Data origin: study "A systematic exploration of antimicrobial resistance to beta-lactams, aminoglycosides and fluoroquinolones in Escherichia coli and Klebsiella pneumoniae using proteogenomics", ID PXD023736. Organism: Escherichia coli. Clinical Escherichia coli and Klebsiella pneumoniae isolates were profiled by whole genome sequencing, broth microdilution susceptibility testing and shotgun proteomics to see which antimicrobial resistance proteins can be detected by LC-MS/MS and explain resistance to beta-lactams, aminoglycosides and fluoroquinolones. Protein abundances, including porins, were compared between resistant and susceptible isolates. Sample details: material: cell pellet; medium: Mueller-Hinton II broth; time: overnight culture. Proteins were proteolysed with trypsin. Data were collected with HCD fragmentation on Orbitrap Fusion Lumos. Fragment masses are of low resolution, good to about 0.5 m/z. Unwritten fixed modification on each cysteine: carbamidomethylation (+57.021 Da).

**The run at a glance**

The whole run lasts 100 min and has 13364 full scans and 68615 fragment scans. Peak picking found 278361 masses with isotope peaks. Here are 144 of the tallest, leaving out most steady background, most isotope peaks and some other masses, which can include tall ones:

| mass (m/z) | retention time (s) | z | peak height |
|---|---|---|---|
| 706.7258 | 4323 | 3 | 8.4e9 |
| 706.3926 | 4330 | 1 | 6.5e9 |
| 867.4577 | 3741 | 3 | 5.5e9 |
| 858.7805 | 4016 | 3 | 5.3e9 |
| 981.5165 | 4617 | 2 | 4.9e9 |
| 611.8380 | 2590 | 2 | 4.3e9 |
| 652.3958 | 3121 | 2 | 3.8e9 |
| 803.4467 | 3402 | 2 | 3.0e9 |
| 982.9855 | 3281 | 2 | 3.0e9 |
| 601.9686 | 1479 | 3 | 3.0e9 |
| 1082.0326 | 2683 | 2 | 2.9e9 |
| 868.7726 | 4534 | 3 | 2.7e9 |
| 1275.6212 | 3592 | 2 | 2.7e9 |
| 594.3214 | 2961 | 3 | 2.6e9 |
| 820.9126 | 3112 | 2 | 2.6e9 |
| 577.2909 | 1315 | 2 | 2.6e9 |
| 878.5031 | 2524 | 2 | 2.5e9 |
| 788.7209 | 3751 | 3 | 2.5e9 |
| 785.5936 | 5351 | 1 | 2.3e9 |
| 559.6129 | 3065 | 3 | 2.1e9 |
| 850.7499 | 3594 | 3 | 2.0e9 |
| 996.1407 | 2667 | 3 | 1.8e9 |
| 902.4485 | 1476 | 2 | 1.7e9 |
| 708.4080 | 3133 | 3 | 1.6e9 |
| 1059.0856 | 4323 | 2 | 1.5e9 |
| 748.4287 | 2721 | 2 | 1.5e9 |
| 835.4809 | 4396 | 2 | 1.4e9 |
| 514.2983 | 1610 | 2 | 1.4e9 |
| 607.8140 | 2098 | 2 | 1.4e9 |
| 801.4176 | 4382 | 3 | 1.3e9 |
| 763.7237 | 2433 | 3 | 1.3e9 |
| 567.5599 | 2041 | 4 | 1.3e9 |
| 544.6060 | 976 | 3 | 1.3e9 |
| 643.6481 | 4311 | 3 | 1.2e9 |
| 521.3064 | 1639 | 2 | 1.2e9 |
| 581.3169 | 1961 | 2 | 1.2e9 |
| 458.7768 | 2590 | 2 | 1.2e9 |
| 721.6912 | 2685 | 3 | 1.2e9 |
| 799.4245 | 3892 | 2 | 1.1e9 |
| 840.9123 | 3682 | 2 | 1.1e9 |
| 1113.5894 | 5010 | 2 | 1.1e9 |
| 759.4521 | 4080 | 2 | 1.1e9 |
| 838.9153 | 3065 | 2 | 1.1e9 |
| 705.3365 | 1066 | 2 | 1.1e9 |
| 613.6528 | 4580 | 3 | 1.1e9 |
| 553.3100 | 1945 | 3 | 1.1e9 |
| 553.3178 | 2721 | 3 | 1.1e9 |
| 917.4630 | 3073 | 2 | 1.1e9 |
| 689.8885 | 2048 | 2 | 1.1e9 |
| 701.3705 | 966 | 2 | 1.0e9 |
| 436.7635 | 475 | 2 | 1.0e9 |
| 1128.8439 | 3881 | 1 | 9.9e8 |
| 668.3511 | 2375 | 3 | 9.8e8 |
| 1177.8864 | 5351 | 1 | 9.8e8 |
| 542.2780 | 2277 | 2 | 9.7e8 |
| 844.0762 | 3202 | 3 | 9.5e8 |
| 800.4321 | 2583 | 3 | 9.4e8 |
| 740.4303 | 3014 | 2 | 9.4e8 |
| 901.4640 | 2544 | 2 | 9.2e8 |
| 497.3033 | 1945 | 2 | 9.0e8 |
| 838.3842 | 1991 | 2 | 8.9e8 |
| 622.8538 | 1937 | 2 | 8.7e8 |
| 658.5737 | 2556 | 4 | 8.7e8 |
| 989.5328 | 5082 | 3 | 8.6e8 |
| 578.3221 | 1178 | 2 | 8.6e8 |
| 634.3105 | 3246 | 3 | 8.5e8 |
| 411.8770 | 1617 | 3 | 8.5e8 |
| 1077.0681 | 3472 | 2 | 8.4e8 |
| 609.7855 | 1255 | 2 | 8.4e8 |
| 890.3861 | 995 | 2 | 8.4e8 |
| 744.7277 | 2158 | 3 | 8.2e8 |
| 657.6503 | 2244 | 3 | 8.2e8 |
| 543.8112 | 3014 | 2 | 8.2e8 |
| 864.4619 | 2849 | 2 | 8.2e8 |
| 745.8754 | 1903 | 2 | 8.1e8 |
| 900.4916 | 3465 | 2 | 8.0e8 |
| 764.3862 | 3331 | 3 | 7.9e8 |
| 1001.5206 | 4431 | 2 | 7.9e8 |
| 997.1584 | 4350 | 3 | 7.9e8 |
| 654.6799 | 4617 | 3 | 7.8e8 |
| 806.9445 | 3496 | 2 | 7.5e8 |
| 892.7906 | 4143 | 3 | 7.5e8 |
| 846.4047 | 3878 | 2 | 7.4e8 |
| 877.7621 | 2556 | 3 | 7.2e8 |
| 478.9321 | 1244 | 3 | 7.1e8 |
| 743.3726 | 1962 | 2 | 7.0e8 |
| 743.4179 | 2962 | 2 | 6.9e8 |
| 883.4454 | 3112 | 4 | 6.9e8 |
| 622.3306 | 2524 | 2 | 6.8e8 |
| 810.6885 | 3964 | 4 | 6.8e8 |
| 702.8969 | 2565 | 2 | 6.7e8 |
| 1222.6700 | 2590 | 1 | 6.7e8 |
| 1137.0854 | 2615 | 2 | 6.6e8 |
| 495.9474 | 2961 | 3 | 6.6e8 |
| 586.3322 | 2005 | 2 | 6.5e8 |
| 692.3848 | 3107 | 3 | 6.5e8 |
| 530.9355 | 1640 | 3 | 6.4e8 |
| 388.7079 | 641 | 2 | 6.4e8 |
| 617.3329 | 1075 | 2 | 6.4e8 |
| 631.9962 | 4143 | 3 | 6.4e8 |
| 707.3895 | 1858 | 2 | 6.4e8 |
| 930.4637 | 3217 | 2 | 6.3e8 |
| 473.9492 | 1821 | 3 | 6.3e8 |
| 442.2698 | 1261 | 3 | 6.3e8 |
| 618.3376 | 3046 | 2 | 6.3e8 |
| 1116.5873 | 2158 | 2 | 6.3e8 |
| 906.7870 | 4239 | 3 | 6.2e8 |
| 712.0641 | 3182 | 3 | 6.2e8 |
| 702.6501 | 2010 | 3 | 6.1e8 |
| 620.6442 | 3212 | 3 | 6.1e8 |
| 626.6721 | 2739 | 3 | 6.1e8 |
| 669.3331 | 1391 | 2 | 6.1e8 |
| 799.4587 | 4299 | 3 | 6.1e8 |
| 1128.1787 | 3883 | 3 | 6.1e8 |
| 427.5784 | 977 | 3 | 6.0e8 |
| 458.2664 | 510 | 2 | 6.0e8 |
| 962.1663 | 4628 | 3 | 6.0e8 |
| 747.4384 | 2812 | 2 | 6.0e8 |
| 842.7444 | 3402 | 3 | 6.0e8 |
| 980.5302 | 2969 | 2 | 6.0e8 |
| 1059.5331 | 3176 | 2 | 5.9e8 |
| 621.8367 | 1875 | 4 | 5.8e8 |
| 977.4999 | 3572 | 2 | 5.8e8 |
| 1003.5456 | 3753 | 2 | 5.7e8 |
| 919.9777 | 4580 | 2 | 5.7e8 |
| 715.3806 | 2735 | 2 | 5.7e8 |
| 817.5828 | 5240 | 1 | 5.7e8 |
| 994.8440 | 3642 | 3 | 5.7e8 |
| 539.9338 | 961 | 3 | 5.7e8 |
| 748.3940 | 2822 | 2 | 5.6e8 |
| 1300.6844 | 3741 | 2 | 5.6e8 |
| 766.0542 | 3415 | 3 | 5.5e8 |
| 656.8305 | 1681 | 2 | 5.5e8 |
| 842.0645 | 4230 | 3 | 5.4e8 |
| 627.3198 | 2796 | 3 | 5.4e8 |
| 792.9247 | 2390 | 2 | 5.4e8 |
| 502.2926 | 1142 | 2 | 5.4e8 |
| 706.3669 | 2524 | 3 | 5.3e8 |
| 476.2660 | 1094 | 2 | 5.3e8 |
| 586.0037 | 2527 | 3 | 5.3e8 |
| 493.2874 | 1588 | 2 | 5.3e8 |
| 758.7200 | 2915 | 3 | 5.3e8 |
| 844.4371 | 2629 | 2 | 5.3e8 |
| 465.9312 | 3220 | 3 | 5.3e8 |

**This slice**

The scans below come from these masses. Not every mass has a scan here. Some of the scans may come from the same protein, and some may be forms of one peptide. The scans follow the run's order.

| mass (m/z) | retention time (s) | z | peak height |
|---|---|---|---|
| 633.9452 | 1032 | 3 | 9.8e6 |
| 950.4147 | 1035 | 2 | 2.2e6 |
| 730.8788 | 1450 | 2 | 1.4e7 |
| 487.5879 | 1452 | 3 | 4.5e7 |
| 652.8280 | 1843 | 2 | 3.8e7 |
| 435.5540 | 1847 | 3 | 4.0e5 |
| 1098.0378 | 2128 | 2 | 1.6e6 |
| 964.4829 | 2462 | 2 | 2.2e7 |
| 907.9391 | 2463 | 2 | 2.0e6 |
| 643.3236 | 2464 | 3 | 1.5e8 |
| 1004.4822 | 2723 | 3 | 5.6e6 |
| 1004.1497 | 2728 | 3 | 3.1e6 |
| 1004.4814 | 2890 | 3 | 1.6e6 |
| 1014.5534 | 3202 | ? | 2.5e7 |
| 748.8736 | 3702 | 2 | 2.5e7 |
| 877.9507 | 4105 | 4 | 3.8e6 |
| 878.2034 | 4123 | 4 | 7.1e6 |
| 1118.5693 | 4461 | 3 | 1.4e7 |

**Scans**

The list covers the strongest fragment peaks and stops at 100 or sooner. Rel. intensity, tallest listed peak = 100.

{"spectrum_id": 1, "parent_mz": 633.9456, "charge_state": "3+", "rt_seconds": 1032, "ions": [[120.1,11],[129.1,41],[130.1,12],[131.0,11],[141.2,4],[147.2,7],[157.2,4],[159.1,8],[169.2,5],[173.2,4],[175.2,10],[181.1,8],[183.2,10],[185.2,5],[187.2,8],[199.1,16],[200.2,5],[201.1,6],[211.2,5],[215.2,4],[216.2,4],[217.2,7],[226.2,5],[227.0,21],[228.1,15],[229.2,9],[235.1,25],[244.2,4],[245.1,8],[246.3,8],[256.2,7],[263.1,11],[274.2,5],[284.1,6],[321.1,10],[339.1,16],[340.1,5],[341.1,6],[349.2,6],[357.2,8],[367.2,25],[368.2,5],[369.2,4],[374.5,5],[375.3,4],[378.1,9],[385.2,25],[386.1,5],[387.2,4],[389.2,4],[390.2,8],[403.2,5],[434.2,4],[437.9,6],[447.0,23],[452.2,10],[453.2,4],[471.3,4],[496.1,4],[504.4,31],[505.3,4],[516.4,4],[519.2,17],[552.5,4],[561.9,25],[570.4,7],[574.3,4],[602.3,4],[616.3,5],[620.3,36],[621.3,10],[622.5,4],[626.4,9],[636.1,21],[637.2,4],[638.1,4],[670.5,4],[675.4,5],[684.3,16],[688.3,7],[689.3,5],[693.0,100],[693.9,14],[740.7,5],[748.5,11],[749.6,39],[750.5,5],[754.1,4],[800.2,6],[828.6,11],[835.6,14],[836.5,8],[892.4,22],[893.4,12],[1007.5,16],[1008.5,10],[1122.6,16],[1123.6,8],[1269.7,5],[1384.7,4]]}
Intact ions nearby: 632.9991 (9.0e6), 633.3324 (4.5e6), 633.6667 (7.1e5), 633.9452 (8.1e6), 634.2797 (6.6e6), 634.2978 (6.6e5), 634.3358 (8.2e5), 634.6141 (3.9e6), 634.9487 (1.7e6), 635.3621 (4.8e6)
Peptide matches:
* EDGTIDFDDGSKTENTR, high
Protein: Phosphoenolpyruvate carboxykinase (ATP) (pckA, P22259)
Assignments: 693.0: y12 2+; 749.6: y13 2+; 620.3: y5; 504.4: y9 2+; 385.2: b4-H2O; 561.9: y10 2+; 447.0: y8 2+; 892.4: y8; 227.0: b2-H2O; 519.2: y4; 1122.6: y10; 1007.5: y9; 835.6: y7; 748.5: y6; 120.1: imm. F; 828.6: y15 2+; 621.3: y5 iso1; 175.2: y1; 626.4: y11-H2O 2+; 390.2: y3; 836.5: y7 iso1; 1123.6: y10 iso1; 245.1: b2; 217.2: a2; 284.1: b3-H2O; 1269.7: y11; 274.2: a3; 403.2: b4; 386.1: b4-H2O iso1; 1384.7: y12; 602.3: y5-H2O; 157.2: y1-H2O; 516.4: b5

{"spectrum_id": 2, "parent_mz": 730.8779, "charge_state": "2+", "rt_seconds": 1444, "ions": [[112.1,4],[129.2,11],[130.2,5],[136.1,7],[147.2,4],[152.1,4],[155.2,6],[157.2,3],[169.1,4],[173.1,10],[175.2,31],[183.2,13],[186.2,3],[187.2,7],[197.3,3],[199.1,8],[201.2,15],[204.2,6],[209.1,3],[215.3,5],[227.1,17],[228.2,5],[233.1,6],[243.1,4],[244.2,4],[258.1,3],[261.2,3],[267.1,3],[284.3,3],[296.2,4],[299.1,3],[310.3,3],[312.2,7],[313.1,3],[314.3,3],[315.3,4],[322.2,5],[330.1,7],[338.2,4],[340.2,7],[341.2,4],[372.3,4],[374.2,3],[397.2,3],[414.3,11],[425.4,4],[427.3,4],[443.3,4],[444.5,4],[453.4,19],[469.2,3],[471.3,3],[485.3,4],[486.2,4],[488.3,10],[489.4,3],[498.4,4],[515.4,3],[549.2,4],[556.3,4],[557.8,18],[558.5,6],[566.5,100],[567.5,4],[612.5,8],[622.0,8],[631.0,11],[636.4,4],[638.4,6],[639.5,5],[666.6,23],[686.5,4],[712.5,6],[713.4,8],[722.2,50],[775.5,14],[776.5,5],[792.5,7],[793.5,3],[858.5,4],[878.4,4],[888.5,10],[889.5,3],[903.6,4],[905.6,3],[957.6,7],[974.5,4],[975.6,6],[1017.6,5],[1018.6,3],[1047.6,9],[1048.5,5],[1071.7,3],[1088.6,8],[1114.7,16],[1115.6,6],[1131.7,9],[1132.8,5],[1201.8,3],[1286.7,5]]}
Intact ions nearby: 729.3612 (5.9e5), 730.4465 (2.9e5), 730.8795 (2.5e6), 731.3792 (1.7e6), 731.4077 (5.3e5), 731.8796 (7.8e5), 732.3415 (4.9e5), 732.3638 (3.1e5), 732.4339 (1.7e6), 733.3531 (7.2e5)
Peptide matches:
* EAEPEIYNAIRR, high
Protein: Phosphoenolpyruvate carboxykinase (ATP) (pckA, P22259)
Assignments: 566.5: y9 2+; 722.2: p-H2O 2+; 175.2: y1; 666.6: y11 2+; 453.4: y7 2+; 1114.7: y9-NH3; 201.2: b2; 775.5: y6-NH3; 183.2: b2-H2O; 631.0: y10 2+; 173.1: a2; 888.5: y7-NH3; 1131.7: y9; 612.5: y5-NH3; 622.0: y10-H2O 2+; 792.5: y6; 136.1: imm. Y; 330.1: b3; 312.2: b3-H2O; 1115.6: y9-NH3 iso1; 1132.8: y9 iso1; 1286.7: b11; 776.5: y6-NH3 iso1; 498.4: y4-NH3; 556.3: b5; 444.5: y3; 905.6: y7; 889.5: y7-NH3 iso1; 515.4: y4; 157.2: y1-H2O; 793.5: y6 iso1

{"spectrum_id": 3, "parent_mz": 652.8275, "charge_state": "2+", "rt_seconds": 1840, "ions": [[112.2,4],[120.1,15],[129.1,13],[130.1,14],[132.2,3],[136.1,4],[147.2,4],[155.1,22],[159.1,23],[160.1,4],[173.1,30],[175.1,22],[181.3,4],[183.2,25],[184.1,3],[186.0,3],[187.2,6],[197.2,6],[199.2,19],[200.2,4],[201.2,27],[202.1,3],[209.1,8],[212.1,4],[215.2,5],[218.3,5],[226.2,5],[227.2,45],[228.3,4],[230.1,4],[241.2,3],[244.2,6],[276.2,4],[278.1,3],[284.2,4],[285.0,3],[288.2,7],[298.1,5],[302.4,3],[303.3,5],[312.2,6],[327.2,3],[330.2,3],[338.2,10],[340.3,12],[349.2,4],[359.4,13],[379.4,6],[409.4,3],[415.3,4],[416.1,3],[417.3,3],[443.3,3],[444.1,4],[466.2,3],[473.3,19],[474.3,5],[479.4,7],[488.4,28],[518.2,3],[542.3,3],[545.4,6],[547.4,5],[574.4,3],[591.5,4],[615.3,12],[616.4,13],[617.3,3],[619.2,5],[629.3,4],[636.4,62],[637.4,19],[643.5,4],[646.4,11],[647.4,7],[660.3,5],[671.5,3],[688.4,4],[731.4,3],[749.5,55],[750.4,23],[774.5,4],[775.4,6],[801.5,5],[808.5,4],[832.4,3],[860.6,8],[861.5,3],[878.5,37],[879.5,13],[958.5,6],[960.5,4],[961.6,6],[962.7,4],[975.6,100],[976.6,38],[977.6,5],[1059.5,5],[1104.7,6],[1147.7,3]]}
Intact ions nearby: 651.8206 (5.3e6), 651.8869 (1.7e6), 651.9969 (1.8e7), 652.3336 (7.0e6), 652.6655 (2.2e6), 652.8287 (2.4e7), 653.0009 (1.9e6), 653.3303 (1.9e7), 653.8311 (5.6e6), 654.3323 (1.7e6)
Relative to scan 2, this peptide measures about 156.10 Da lighter. Shared peaks include scan 2's b2, b3 and y1. Shifted by that mass: that scan's y3 to 288.2 (y2 here), y4 to 359.4 (y3 here), y6 to 636.4 (y5 here), y7 to 749.5 (y6 here), y9 to 975.6 (y8 here).
Peptide matches:
* EAEPEIYNAIR, high
Protein: Phosphoenolpyruvate carboxykinase (ATP) (pckA, P22259)
Assignments: 975.6: y8; 636.4: y5; 749.5: y6; 976.6: y8 iso1; 878.5: y7; 173.1: a2; 488.4: y8 2+; 201.2: b2; 183.2: b2-H2O; 750.4: y6 iso1; 175.1: y1; 473.3: y4; 637.4: y5 iso1; 879.5: y7 iso1; 359.4: y3; 860.6: y7-H2O; 288.2: y2; 312.2: b3-H2O; 474.3: y4 iso1; 136.1: imm. Y; 330.2: b3; 832.4: b7

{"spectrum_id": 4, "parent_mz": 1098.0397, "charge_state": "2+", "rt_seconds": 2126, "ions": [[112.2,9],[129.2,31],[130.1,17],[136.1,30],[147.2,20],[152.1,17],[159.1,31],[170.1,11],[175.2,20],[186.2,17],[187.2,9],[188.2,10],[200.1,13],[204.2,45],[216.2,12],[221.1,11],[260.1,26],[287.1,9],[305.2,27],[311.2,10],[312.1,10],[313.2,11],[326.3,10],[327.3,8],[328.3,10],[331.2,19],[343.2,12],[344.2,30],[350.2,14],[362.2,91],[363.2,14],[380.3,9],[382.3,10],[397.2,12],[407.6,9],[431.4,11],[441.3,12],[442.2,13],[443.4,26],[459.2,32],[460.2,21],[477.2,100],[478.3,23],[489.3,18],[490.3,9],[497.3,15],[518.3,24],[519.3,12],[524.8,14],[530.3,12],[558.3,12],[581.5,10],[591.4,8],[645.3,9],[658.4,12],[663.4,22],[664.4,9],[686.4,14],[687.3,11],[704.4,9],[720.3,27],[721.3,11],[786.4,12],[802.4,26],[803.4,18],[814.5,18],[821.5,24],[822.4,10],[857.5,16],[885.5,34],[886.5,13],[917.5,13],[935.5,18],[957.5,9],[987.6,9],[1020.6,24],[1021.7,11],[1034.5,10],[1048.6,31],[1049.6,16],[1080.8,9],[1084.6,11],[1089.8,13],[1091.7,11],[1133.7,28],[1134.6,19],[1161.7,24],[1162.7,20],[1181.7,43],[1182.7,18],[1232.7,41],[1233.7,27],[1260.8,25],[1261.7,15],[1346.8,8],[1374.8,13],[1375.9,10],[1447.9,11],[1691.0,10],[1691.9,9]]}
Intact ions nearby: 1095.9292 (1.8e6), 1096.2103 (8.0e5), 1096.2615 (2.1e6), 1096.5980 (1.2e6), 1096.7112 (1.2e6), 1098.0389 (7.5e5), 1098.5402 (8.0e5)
Peptide matches:
* RMQAAGAQAYLVNTGWN[+0.9840]GTGK, high
Protein: Phosphoenolpyruvate carboxykinase (ATP) (pckA, P22259)
Assignments: 477.2: y5; 362.2: y4; 204.2: y2; 1232.7: a12; 885.5: b9; 459.2: y5-H2O or a4; 159.1: imm. W; 1048.6: b10; 129.2: a1; 344.2: y4-H2O; 136.1: imm. Y; 1133.7: a11; 305.2: y3; 720.3: y7; 260.1: a2; 1260.8: b12; 1161.7: b11; 821.5: y8; 478.3: y5 iso1; 663.4: y6; 1162.7: b11 iso1; 147.2: y1; 935.5: y9; 814.5: b8; 186.2: y2-H2O; 1049.6: b10 iso1; 857.5: a9; 1261.7: b12 iso1; 686.4: b7; 363.2: y4 iso1; 886.5: b9 iso1; 917.5: y9-H2O or b17 2+; 1374.8: b13; 530.3: a5; 558.3: b5; 658.4: a7; 786.4: a8; 721.3: y7 iso1; 1375.9: b13 iso1; 1034.5: y10; 822.4: y8 iso1; 645.3: y6-H2O; 664.4: y6 iso1; 1346.8: a13

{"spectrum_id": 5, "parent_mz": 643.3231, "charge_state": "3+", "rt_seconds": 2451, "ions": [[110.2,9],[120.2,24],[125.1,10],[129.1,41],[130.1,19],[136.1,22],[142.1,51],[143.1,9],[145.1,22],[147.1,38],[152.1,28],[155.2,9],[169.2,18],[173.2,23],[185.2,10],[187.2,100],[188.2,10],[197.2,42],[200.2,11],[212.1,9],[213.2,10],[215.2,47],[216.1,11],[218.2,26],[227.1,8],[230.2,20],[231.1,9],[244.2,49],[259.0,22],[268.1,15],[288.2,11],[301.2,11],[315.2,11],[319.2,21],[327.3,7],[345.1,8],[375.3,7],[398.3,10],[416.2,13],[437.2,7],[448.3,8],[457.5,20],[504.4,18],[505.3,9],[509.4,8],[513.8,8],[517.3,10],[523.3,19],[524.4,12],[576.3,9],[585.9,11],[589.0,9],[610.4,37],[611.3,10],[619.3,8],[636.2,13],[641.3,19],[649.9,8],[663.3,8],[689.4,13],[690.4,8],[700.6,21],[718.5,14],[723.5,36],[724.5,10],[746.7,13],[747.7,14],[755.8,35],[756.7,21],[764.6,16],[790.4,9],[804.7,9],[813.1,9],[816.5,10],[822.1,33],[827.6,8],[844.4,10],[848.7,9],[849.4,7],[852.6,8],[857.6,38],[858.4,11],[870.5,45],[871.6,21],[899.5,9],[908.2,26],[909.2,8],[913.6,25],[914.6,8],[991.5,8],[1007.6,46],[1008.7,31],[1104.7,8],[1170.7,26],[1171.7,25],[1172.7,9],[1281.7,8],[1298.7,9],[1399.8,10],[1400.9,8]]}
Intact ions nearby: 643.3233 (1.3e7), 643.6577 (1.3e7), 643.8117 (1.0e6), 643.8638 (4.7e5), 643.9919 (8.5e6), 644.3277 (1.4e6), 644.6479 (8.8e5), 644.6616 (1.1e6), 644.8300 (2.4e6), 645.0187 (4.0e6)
Peptide matches:
* LTADQTQYHFLSGFTAK, high
Protein: Phosphoenolpyruvate carboxykinase (ATP) (pckA, P22259)
Assignments: 187.2: a2; 215.2: b2; 1007.6: y9; 870.5: y8; 197.2: b2-H2O; 129.1: y1-H2O; 147.1: y1; 857.6: y15 2+; 610.4: y6; 723.5: y7; 822.1: y14 2+; 1008.7: y9 iso1; 908.2: y16 2+; 1170.7: y10; 218.2: y2; 120.2: imm. F; 136.1: imm. Y; 700.6: y12 2+; 319.2: y3; 871.6: y8 iso1; 523.3: y5; 504.4: y9 2+; 764.6: y13 2+; 585.9: y10 2+; 200.2: y2-H2O; 301.2: y3-H2O; 611.3: y6 iso1; 724.5: y7 iso1; 1399.8: y12; 1298.7: y11; 813.1: y14-H2O 2+; 448.3: y4-H2O; 852.6: y8-H2O; 1281.7: y11-NH3; 649.9: y11 2+; 1400.9: y12 iso1

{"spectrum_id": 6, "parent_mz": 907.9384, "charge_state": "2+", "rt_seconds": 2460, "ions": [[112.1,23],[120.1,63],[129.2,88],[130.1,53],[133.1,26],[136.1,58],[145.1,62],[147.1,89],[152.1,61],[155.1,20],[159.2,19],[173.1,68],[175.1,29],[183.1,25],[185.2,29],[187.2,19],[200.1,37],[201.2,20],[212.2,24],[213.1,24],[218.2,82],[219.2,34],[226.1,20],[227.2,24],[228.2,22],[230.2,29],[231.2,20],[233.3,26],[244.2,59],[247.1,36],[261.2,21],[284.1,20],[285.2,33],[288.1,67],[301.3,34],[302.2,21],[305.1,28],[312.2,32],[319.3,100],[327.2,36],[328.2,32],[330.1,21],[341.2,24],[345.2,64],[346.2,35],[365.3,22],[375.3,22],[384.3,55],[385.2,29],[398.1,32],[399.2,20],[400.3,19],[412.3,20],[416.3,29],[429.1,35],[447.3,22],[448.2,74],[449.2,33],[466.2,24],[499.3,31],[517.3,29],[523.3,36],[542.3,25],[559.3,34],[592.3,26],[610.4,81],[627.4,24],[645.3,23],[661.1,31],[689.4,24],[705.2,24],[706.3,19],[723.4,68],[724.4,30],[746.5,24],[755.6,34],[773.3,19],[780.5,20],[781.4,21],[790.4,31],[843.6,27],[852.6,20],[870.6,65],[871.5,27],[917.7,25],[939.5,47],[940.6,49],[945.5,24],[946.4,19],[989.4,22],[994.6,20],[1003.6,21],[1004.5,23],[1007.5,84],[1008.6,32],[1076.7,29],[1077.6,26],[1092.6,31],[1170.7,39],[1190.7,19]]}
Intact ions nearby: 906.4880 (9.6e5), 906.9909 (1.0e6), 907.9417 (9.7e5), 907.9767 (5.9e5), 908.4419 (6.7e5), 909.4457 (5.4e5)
Compared with scan 5, the neutral mass is about 113.09 Da lighter. The two peak together, so the shorter may have broken off the longer in the ion source. Shared peaks include scan 5's y2, y3, y5, y6, y7, y8, y9 and y10.
Peptide matches:
* TADQTQYHFLSGFTAK, high
Protein: Phosphoenolpyruvate carboxykinase (ATP) (pckA, P22259)
Assignments: 319.3: y3; 147.1: y1; 129.2: y1-H2O; 1007.5: y9; 218.2: y2; 610.4: y6; 723.4: y7; 173.1: b2; 288.1: b3; 870.6: y8; 120.1: imm. F; 145.1: a2; 136.1: imm. Y; 1170.7: y10; 200.1: y2-H2O; 523.3: y5; 1008.6: y9 iso1; 398.1: b4-H2O; 1092.6: b9; 724.4: y7 iso1; 517.3: b5; 416.3: b4; 871.5: y8 iso1; 592.3: y6-H2O; 466.2: y4; 945.5: b8; 645.3: b6; 155.1: b2-H2O

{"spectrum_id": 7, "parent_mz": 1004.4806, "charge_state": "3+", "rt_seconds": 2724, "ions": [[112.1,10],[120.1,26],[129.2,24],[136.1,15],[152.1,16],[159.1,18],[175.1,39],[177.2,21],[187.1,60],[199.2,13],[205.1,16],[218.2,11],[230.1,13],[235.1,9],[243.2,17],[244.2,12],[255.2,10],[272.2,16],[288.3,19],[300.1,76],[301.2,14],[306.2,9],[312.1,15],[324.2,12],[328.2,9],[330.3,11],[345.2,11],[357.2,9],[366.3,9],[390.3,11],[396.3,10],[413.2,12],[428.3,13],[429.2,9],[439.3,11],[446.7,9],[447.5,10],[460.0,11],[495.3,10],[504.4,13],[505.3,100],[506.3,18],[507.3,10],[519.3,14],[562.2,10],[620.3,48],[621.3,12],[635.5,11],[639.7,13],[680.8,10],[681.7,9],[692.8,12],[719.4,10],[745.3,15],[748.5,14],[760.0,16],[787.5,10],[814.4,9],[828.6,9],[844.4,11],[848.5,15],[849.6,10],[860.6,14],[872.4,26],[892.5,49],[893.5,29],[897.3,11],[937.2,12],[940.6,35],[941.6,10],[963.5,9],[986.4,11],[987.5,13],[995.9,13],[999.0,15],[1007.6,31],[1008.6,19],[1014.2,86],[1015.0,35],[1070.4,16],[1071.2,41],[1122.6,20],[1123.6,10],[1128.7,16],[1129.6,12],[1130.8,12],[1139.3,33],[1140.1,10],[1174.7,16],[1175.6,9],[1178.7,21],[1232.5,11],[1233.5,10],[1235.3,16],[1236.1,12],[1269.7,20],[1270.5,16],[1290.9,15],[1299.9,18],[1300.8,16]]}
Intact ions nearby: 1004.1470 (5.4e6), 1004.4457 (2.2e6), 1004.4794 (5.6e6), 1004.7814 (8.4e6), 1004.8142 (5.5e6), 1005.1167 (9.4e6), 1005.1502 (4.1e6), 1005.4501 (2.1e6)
Peptide matches:
* DALLENVTVREDGTIDFDDGSKTENTR selected as M+1, medium
* DALLEN[+0.9840]VTVREDGTIDFDDGSKTENTR, very low
Protein: Phosphoenolpyruvate carboxykinase (ATP) (pckA, P22259)
Assignments (top candidate): 300.1: b3; 187.1: b2; 892.5: y8; 620.3: y5; 175.1: y1; 1007.6: y9; 893.5: y8 iso1; 120.1: imm. F; 1269.7: y11; 1122.6: y10; 1008.6: y9 iso1; 159.1: a2; 1299.9: y23 2+; 1270.5: y11 iso1; 1128.7: y20 2+; 1235.3: y22 2+; 519.3: y4; 748.5: y6; 413.2: b4; 621.3: y5 iso1; 692.8: y12 2+; 390.3: y3; 1123.6: y10 iso1; 828.6: y15 2+

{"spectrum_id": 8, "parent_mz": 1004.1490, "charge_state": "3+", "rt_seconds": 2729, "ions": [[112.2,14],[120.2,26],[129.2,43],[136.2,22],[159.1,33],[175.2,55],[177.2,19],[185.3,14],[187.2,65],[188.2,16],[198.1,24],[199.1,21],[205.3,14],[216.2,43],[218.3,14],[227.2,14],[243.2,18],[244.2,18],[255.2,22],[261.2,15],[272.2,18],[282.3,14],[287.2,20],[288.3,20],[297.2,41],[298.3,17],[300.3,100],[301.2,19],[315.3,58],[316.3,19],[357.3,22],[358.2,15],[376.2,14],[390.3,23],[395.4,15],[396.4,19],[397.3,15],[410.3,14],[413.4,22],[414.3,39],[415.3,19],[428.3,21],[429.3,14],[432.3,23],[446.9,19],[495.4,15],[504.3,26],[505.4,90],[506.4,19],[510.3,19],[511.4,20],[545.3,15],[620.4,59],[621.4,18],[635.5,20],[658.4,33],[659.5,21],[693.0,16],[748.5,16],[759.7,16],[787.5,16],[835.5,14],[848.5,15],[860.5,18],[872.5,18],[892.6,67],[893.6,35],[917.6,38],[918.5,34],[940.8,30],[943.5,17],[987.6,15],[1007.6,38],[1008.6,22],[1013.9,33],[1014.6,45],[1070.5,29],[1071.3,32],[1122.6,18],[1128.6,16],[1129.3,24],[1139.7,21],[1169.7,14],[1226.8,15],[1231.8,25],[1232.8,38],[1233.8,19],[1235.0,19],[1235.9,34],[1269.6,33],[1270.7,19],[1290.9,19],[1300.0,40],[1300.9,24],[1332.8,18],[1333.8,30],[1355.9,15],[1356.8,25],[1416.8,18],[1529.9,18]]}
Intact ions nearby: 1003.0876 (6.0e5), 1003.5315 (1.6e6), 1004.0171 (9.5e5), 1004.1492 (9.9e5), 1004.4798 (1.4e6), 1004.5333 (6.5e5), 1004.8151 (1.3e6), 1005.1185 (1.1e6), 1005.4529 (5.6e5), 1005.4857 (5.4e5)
Against scan 1, the neutral mass is about 1110.61 Da heavier. Shared peaks include that scan's y7, y8, y8 2+, y9, y9 2+, y10, y11 and y12 2+.
Peptide matches:
* DALLENVTVREDGTIDFDDGSKTENTR, high
Protein: Phosphoenolpyruvate carboxykinase (ATP) (pckA, P22259)
Assignments: 300.3: b3; 892.6: y8; 187.2: b2; 620.4: y5; 175.2: y1; 1300.0: y23 2+; 1007.6: y9; 893.6: y8 iso1; 1269.6: y11; 159.1: a2; 120.2: imm. F; 504.3: y9 2+; 390.3: y3; 1008.6: y9 iso1; 413.4: b4; 635.5: y11 2+; 446.9: y8 2+; 1270.7: y11 iso1; 1122.6: y10; 272.2: a3; 621.4: y5 iso1; 748.5: y6; 693.0: y12 2+; 1128.6: y20 2+; 395.4: b4-H2O; 282.3: b3-H2O; 835.5: y7

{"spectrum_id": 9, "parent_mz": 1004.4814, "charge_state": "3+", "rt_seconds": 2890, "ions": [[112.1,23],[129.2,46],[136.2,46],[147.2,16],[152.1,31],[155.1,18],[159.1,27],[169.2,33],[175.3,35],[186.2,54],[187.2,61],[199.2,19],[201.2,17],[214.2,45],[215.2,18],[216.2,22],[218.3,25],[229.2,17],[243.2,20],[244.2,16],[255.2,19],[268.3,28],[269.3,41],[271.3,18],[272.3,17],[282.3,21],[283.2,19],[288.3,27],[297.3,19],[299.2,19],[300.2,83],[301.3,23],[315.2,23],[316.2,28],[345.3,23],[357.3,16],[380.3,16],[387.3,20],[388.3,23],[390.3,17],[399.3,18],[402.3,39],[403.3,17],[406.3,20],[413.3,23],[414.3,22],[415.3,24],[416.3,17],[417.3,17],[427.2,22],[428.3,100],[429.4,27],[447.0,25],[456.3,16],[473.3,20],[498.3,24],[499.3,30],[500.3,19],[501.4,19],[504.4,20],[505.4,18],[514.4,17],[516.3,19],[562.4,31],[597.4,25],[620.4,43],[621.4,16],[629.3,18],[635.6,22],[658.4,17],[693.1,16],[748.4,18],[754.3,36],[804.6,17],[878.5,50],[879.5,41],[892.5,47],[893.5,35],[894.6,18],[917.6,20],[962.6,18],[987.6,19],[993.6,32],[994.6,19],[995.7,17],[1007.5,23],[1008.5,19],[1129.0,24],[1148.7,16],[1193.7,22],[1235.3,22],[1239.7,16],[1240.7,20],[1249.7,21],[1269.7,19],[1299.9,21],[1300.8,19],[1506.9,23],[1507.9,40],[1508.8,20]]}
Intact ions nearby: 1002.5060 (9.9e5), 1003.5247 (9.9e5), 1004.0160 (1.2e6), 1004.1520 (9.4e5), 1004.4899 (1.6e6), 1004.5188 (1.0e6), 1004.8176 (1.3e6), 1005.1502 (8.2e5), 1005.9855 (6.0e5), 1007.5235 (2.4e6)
Peptide matches:
* DALLENVTVREDGTIDFDDGSKTENTR selected as M+1, fairly high
Protein: Phosphoenolpyruvate carboxykinase (ATP) (pckA, P22259)
Assignments: 300.2: b3; 187.2: b2; 892.5: y8; 620.4: y5; 175.3: y1; 169.2: b2-H2O; 993.6: b18-H2O 2+; 159.1: a2; 447.0: y8 2+; 413.3: b4; 1007.5: y9; 1235.3: y22 2+; 635.6: y11 2+; 1299.9: y23 2+; 282.3: b3-H2O; 1240.7: b11; 504.4: y9 2+; 1269.7: y11; 501.4: y4-H2O; 1008.5: y9 iso1; 748.4: y6; 514.4: a5; 390.3: y3; 693.1: y12 2+; 621.4: y5 iso1

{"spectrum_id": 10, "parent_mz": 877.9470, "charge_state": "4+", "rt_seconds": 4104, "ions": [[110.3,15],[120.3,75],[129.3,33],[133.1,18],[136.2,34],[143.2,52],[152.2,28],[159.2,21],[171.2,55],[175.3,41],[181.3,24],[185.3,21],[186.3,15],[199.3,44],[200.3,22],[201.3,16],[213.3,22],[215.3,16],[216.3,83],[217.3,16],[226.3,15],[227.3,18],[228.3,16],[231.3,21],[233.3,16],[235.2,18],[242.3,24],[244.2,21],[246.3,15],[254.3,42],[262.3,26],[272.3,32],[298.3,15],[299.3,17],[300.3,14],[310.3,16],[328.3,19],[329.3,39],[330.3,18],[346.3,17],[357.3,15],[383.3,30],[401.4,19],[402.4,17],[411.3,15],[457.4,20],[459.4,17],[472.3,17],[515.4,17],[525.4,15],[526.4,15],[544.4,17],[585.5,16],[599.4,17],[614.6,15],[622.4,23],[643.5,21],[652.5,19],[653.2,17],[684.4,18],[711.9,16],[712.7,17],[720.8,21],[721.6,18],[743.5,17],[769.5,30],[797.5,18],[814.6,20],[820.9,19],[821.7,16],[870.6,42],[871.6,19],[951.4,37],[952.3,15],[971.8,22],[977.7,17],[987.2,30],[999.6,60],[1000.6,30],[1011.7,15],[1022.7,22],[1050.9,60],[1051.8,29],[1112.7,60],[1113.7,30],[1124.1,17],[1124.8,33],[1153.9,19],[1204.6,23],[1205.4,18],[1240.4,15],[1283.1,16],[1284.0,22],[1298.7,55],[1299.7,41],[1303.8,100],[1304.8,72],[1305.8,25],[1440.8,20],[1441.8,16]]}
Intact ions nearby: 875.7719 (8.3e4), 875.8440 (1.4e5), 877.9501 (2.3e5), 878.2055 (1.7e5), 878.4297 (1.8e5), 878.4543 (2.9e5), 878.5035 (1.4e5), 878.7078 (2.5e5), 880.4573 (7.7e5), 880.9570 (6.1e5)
Peptide matches:
* GITEPTPTFSACFGAAFLSLHPTQYAEVLVKR, fairly high
Protein: Phosphoenolpyruvate carboxykinase (ATP) (pckA, P22259)
Assignments: 1303.8: y11; 120.3: imm. F; 1304.8: y11 iso1; 1050.9: y19 2+; 1112.7: b31 3+; 171.2: b2; 143.2: a2; 254.3: b3-H2O; 175.3: y1; 951.4: y16 2+; 136.2: imm. Y; 272.3: b3; 383.3: b4-H2O; 244.2: a3; 814.6: y7; 1440.8: y12; 401.4: b4; 797.5: b8; 1124.1: y20 2+; 599.4: b6; 515.4: y4; 977.7: y8; 743.5: y6; 1441.8: y12 iso1; 614.6: y5; 110.3: imm. H

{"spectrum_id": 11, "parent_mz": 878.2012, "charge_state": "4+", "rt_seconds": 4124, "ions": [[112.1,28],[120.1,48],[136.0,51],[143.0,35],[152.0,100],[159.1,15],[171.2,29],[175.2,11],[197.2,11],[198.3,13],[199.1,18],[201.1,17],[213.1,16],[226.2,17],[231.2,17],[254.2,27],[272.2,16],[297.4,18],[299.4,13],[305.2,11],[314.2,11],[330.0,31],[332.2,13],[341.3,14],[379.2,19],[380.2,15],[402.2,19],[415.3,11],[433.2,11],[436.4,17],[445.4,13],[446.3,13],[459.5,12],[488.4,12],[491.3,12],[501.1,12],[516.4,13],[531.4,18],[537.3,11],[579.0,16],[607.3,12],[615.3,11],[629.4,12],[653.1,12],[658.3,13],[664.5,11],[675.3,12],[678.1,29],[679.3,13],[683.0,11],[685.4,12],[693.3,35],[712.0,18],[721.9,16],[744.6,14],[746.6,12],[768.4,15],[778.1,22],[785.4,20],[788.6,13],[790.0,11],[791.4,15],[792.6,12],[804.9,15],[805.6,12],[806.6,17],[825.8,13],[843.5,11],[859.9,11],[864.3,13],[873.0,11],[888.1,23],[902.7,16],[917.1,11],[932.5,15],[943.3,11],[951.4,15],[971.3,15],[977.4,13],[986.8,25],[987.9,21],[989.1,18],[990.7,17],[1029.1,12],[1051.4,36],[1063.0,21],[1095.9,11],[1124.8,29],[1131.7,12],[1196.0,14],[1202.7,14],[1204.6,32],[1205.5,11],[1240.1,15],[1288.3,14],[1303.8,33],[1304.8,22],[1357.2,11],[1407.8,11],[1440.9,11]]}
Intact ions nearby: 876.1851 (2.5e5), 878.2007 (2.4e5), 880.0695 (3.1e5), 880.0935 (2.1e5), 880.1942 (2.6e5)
Peptide matches:
* GITEPTPTFSACFGAAFLSLHPTQ[+0.9840]YAEVLVKR, low
Protein: Phosphoenolpyruvate carboxykinase (ATP) (pckA, P22259), if the peptide is right
Assignments: 152.0: y2 2+; 136.0: imm. Y; 120.1: imm. F; 1051.4: y19 2+; 143.0: a2; 1204.6: y21 2+; 1124.8: y20 2+; 171.2: b2; 254.2: b3-H2O; 778.1: y13 2+; 402.2: y3; 272.2: b3; 804.9: b16 2+; 1202.7: b23 2+; 977.4: y8; 1407.8: y25 2+; 1357.2: y24 2+; 175.2: y1

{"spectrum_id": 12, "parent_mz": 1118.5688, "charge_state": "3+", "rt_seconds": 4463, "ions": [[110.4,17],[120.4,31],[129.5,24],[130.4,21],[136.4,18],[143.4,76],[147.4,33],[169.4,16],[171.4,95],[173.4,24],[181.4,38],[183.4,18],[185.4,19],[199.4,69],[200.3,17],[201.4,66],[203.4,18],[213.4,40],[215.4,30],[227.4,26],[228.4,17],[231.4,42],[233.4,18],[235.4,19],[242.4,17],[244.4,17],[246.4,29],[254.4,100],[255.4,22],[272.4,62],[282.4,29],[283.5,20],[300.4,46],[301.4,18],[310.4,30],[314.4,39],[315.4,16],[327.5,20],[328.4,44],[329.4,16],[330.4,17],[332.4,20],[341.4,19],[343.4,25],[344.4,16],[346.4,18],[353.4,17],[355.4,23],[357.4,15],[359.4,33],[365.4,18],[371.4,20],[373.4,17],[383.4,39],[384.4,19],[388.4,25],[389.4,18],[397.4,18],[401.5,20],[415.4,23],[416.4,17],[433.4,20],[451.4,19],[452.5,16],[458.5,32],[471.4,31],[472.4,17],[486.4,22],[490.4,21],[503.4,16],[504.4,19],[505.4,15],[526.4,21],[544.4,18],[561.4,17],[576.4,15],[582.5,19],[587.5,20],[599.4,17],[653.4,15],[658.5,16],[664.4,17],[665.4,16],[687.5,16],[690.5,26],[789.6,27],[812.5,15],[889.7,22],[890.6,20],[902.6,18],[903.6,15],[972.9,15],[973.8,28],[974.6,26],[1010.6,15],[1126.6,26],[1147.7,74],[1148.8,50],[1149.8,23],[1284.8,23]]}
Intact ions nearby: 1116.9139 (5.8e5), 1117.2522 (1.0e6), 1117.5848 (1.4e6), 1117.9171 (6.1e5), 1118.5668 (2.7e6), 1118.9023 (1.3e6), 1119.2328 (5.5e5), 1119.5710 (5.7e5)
Peptide matches:
* GITEPTPTFSACFGAAFLSLHPTQYAEVLVK selected as M+1, fairly high
Protein: Phosphoenolpyruvate carboxykinase (ATP) (pckA, P22259)
Assignments: 254.4: b3-H2O; 171.4: b2; 143.4: a2; 1147.7: y10; 272.4: b3; 1148.8: y10 iso1; 383.4: b4-H2O; 359.4: y3; 147.4: y1; 458.5: y4; 120.4: imm. F; 246.4: y2; 1126.6: y20 2+; 1284.8: y11; 587.5: y5; 401.5: b4; 136.4: imm. Y; 244.4: a3; 110.4: imm. H; 599.4: b6; 658.5: y6; 972.9: y18 2+

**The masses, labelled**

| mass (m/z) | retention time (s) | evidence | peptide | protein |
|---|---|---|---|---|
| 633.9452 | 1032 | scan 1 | EDGTIDFDDGSKTENTR | pckA |
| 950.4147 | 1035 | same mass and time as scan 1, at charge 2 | EDGTIDFDDGSKTENTR | pckA |
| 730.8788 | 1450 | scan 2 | EAEPEIYNAIRR | pckA |
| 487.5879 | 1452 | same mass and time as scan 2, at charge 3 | EAEPEIYNAIRR | pckA |
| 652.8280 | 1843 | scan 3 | EAEPEIYNAIR | pckA |
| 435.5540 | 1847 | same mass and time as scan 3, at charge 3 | EAEPEIYNAIR | pckA |
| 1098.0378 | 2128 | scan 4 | RMQAAGAQAYLVNTGWN[+0.9840]GTGK | pckA |
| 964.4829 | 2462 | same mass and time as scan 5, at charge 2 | LTADQTQYHFLSGFTAK | pckA |
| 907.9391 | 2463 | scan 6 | TADQTQYHFLSGFTAK | pckA |
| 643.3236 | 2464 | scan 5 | LTADQTQYHFLSGFTAK | pckA |
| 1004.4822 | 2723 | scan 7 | DALLENVTVREDGTIDFDDGSKTENTR selected as M+1 (modification uncertain) | pckA |
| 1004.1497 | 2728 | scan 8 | DALLENVTVREDGTIDFDDGSKTENTR | pckA |
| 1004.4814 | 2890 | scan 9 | DALLENVTVREDGTIDFDDGSKTENTR selected as M+1 | pckA |
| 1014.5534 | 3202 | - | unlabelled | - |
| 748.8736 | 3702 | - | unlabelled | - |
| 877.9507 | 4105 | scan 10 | GITEPTPTFSACFGAAFLSLHPTQYAEVLVKR | pckA |
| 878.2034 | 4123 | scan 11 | GITEPTPTFSACFGAAFLSLHPTQ[+0.9840]YAEVLVKR (only a guess) | pckA, if the peptide is right |
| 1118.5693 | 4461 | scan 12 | GITEPTPTFSACFGAAFLSLHPTQYAEVLVK selected as M+1 | pckA |

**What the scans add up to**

- Scans 1, 2, 3, 4, 5, 6, 7, 8, 9, 10 and 12: 9 peptides of Phosphoenolpyruvate carboxykinase (ATP) (pckA, P22259). These scans cover residues 295-333, 374-390 and 397-448 of its 540 residues. Scan 11 may belong here too.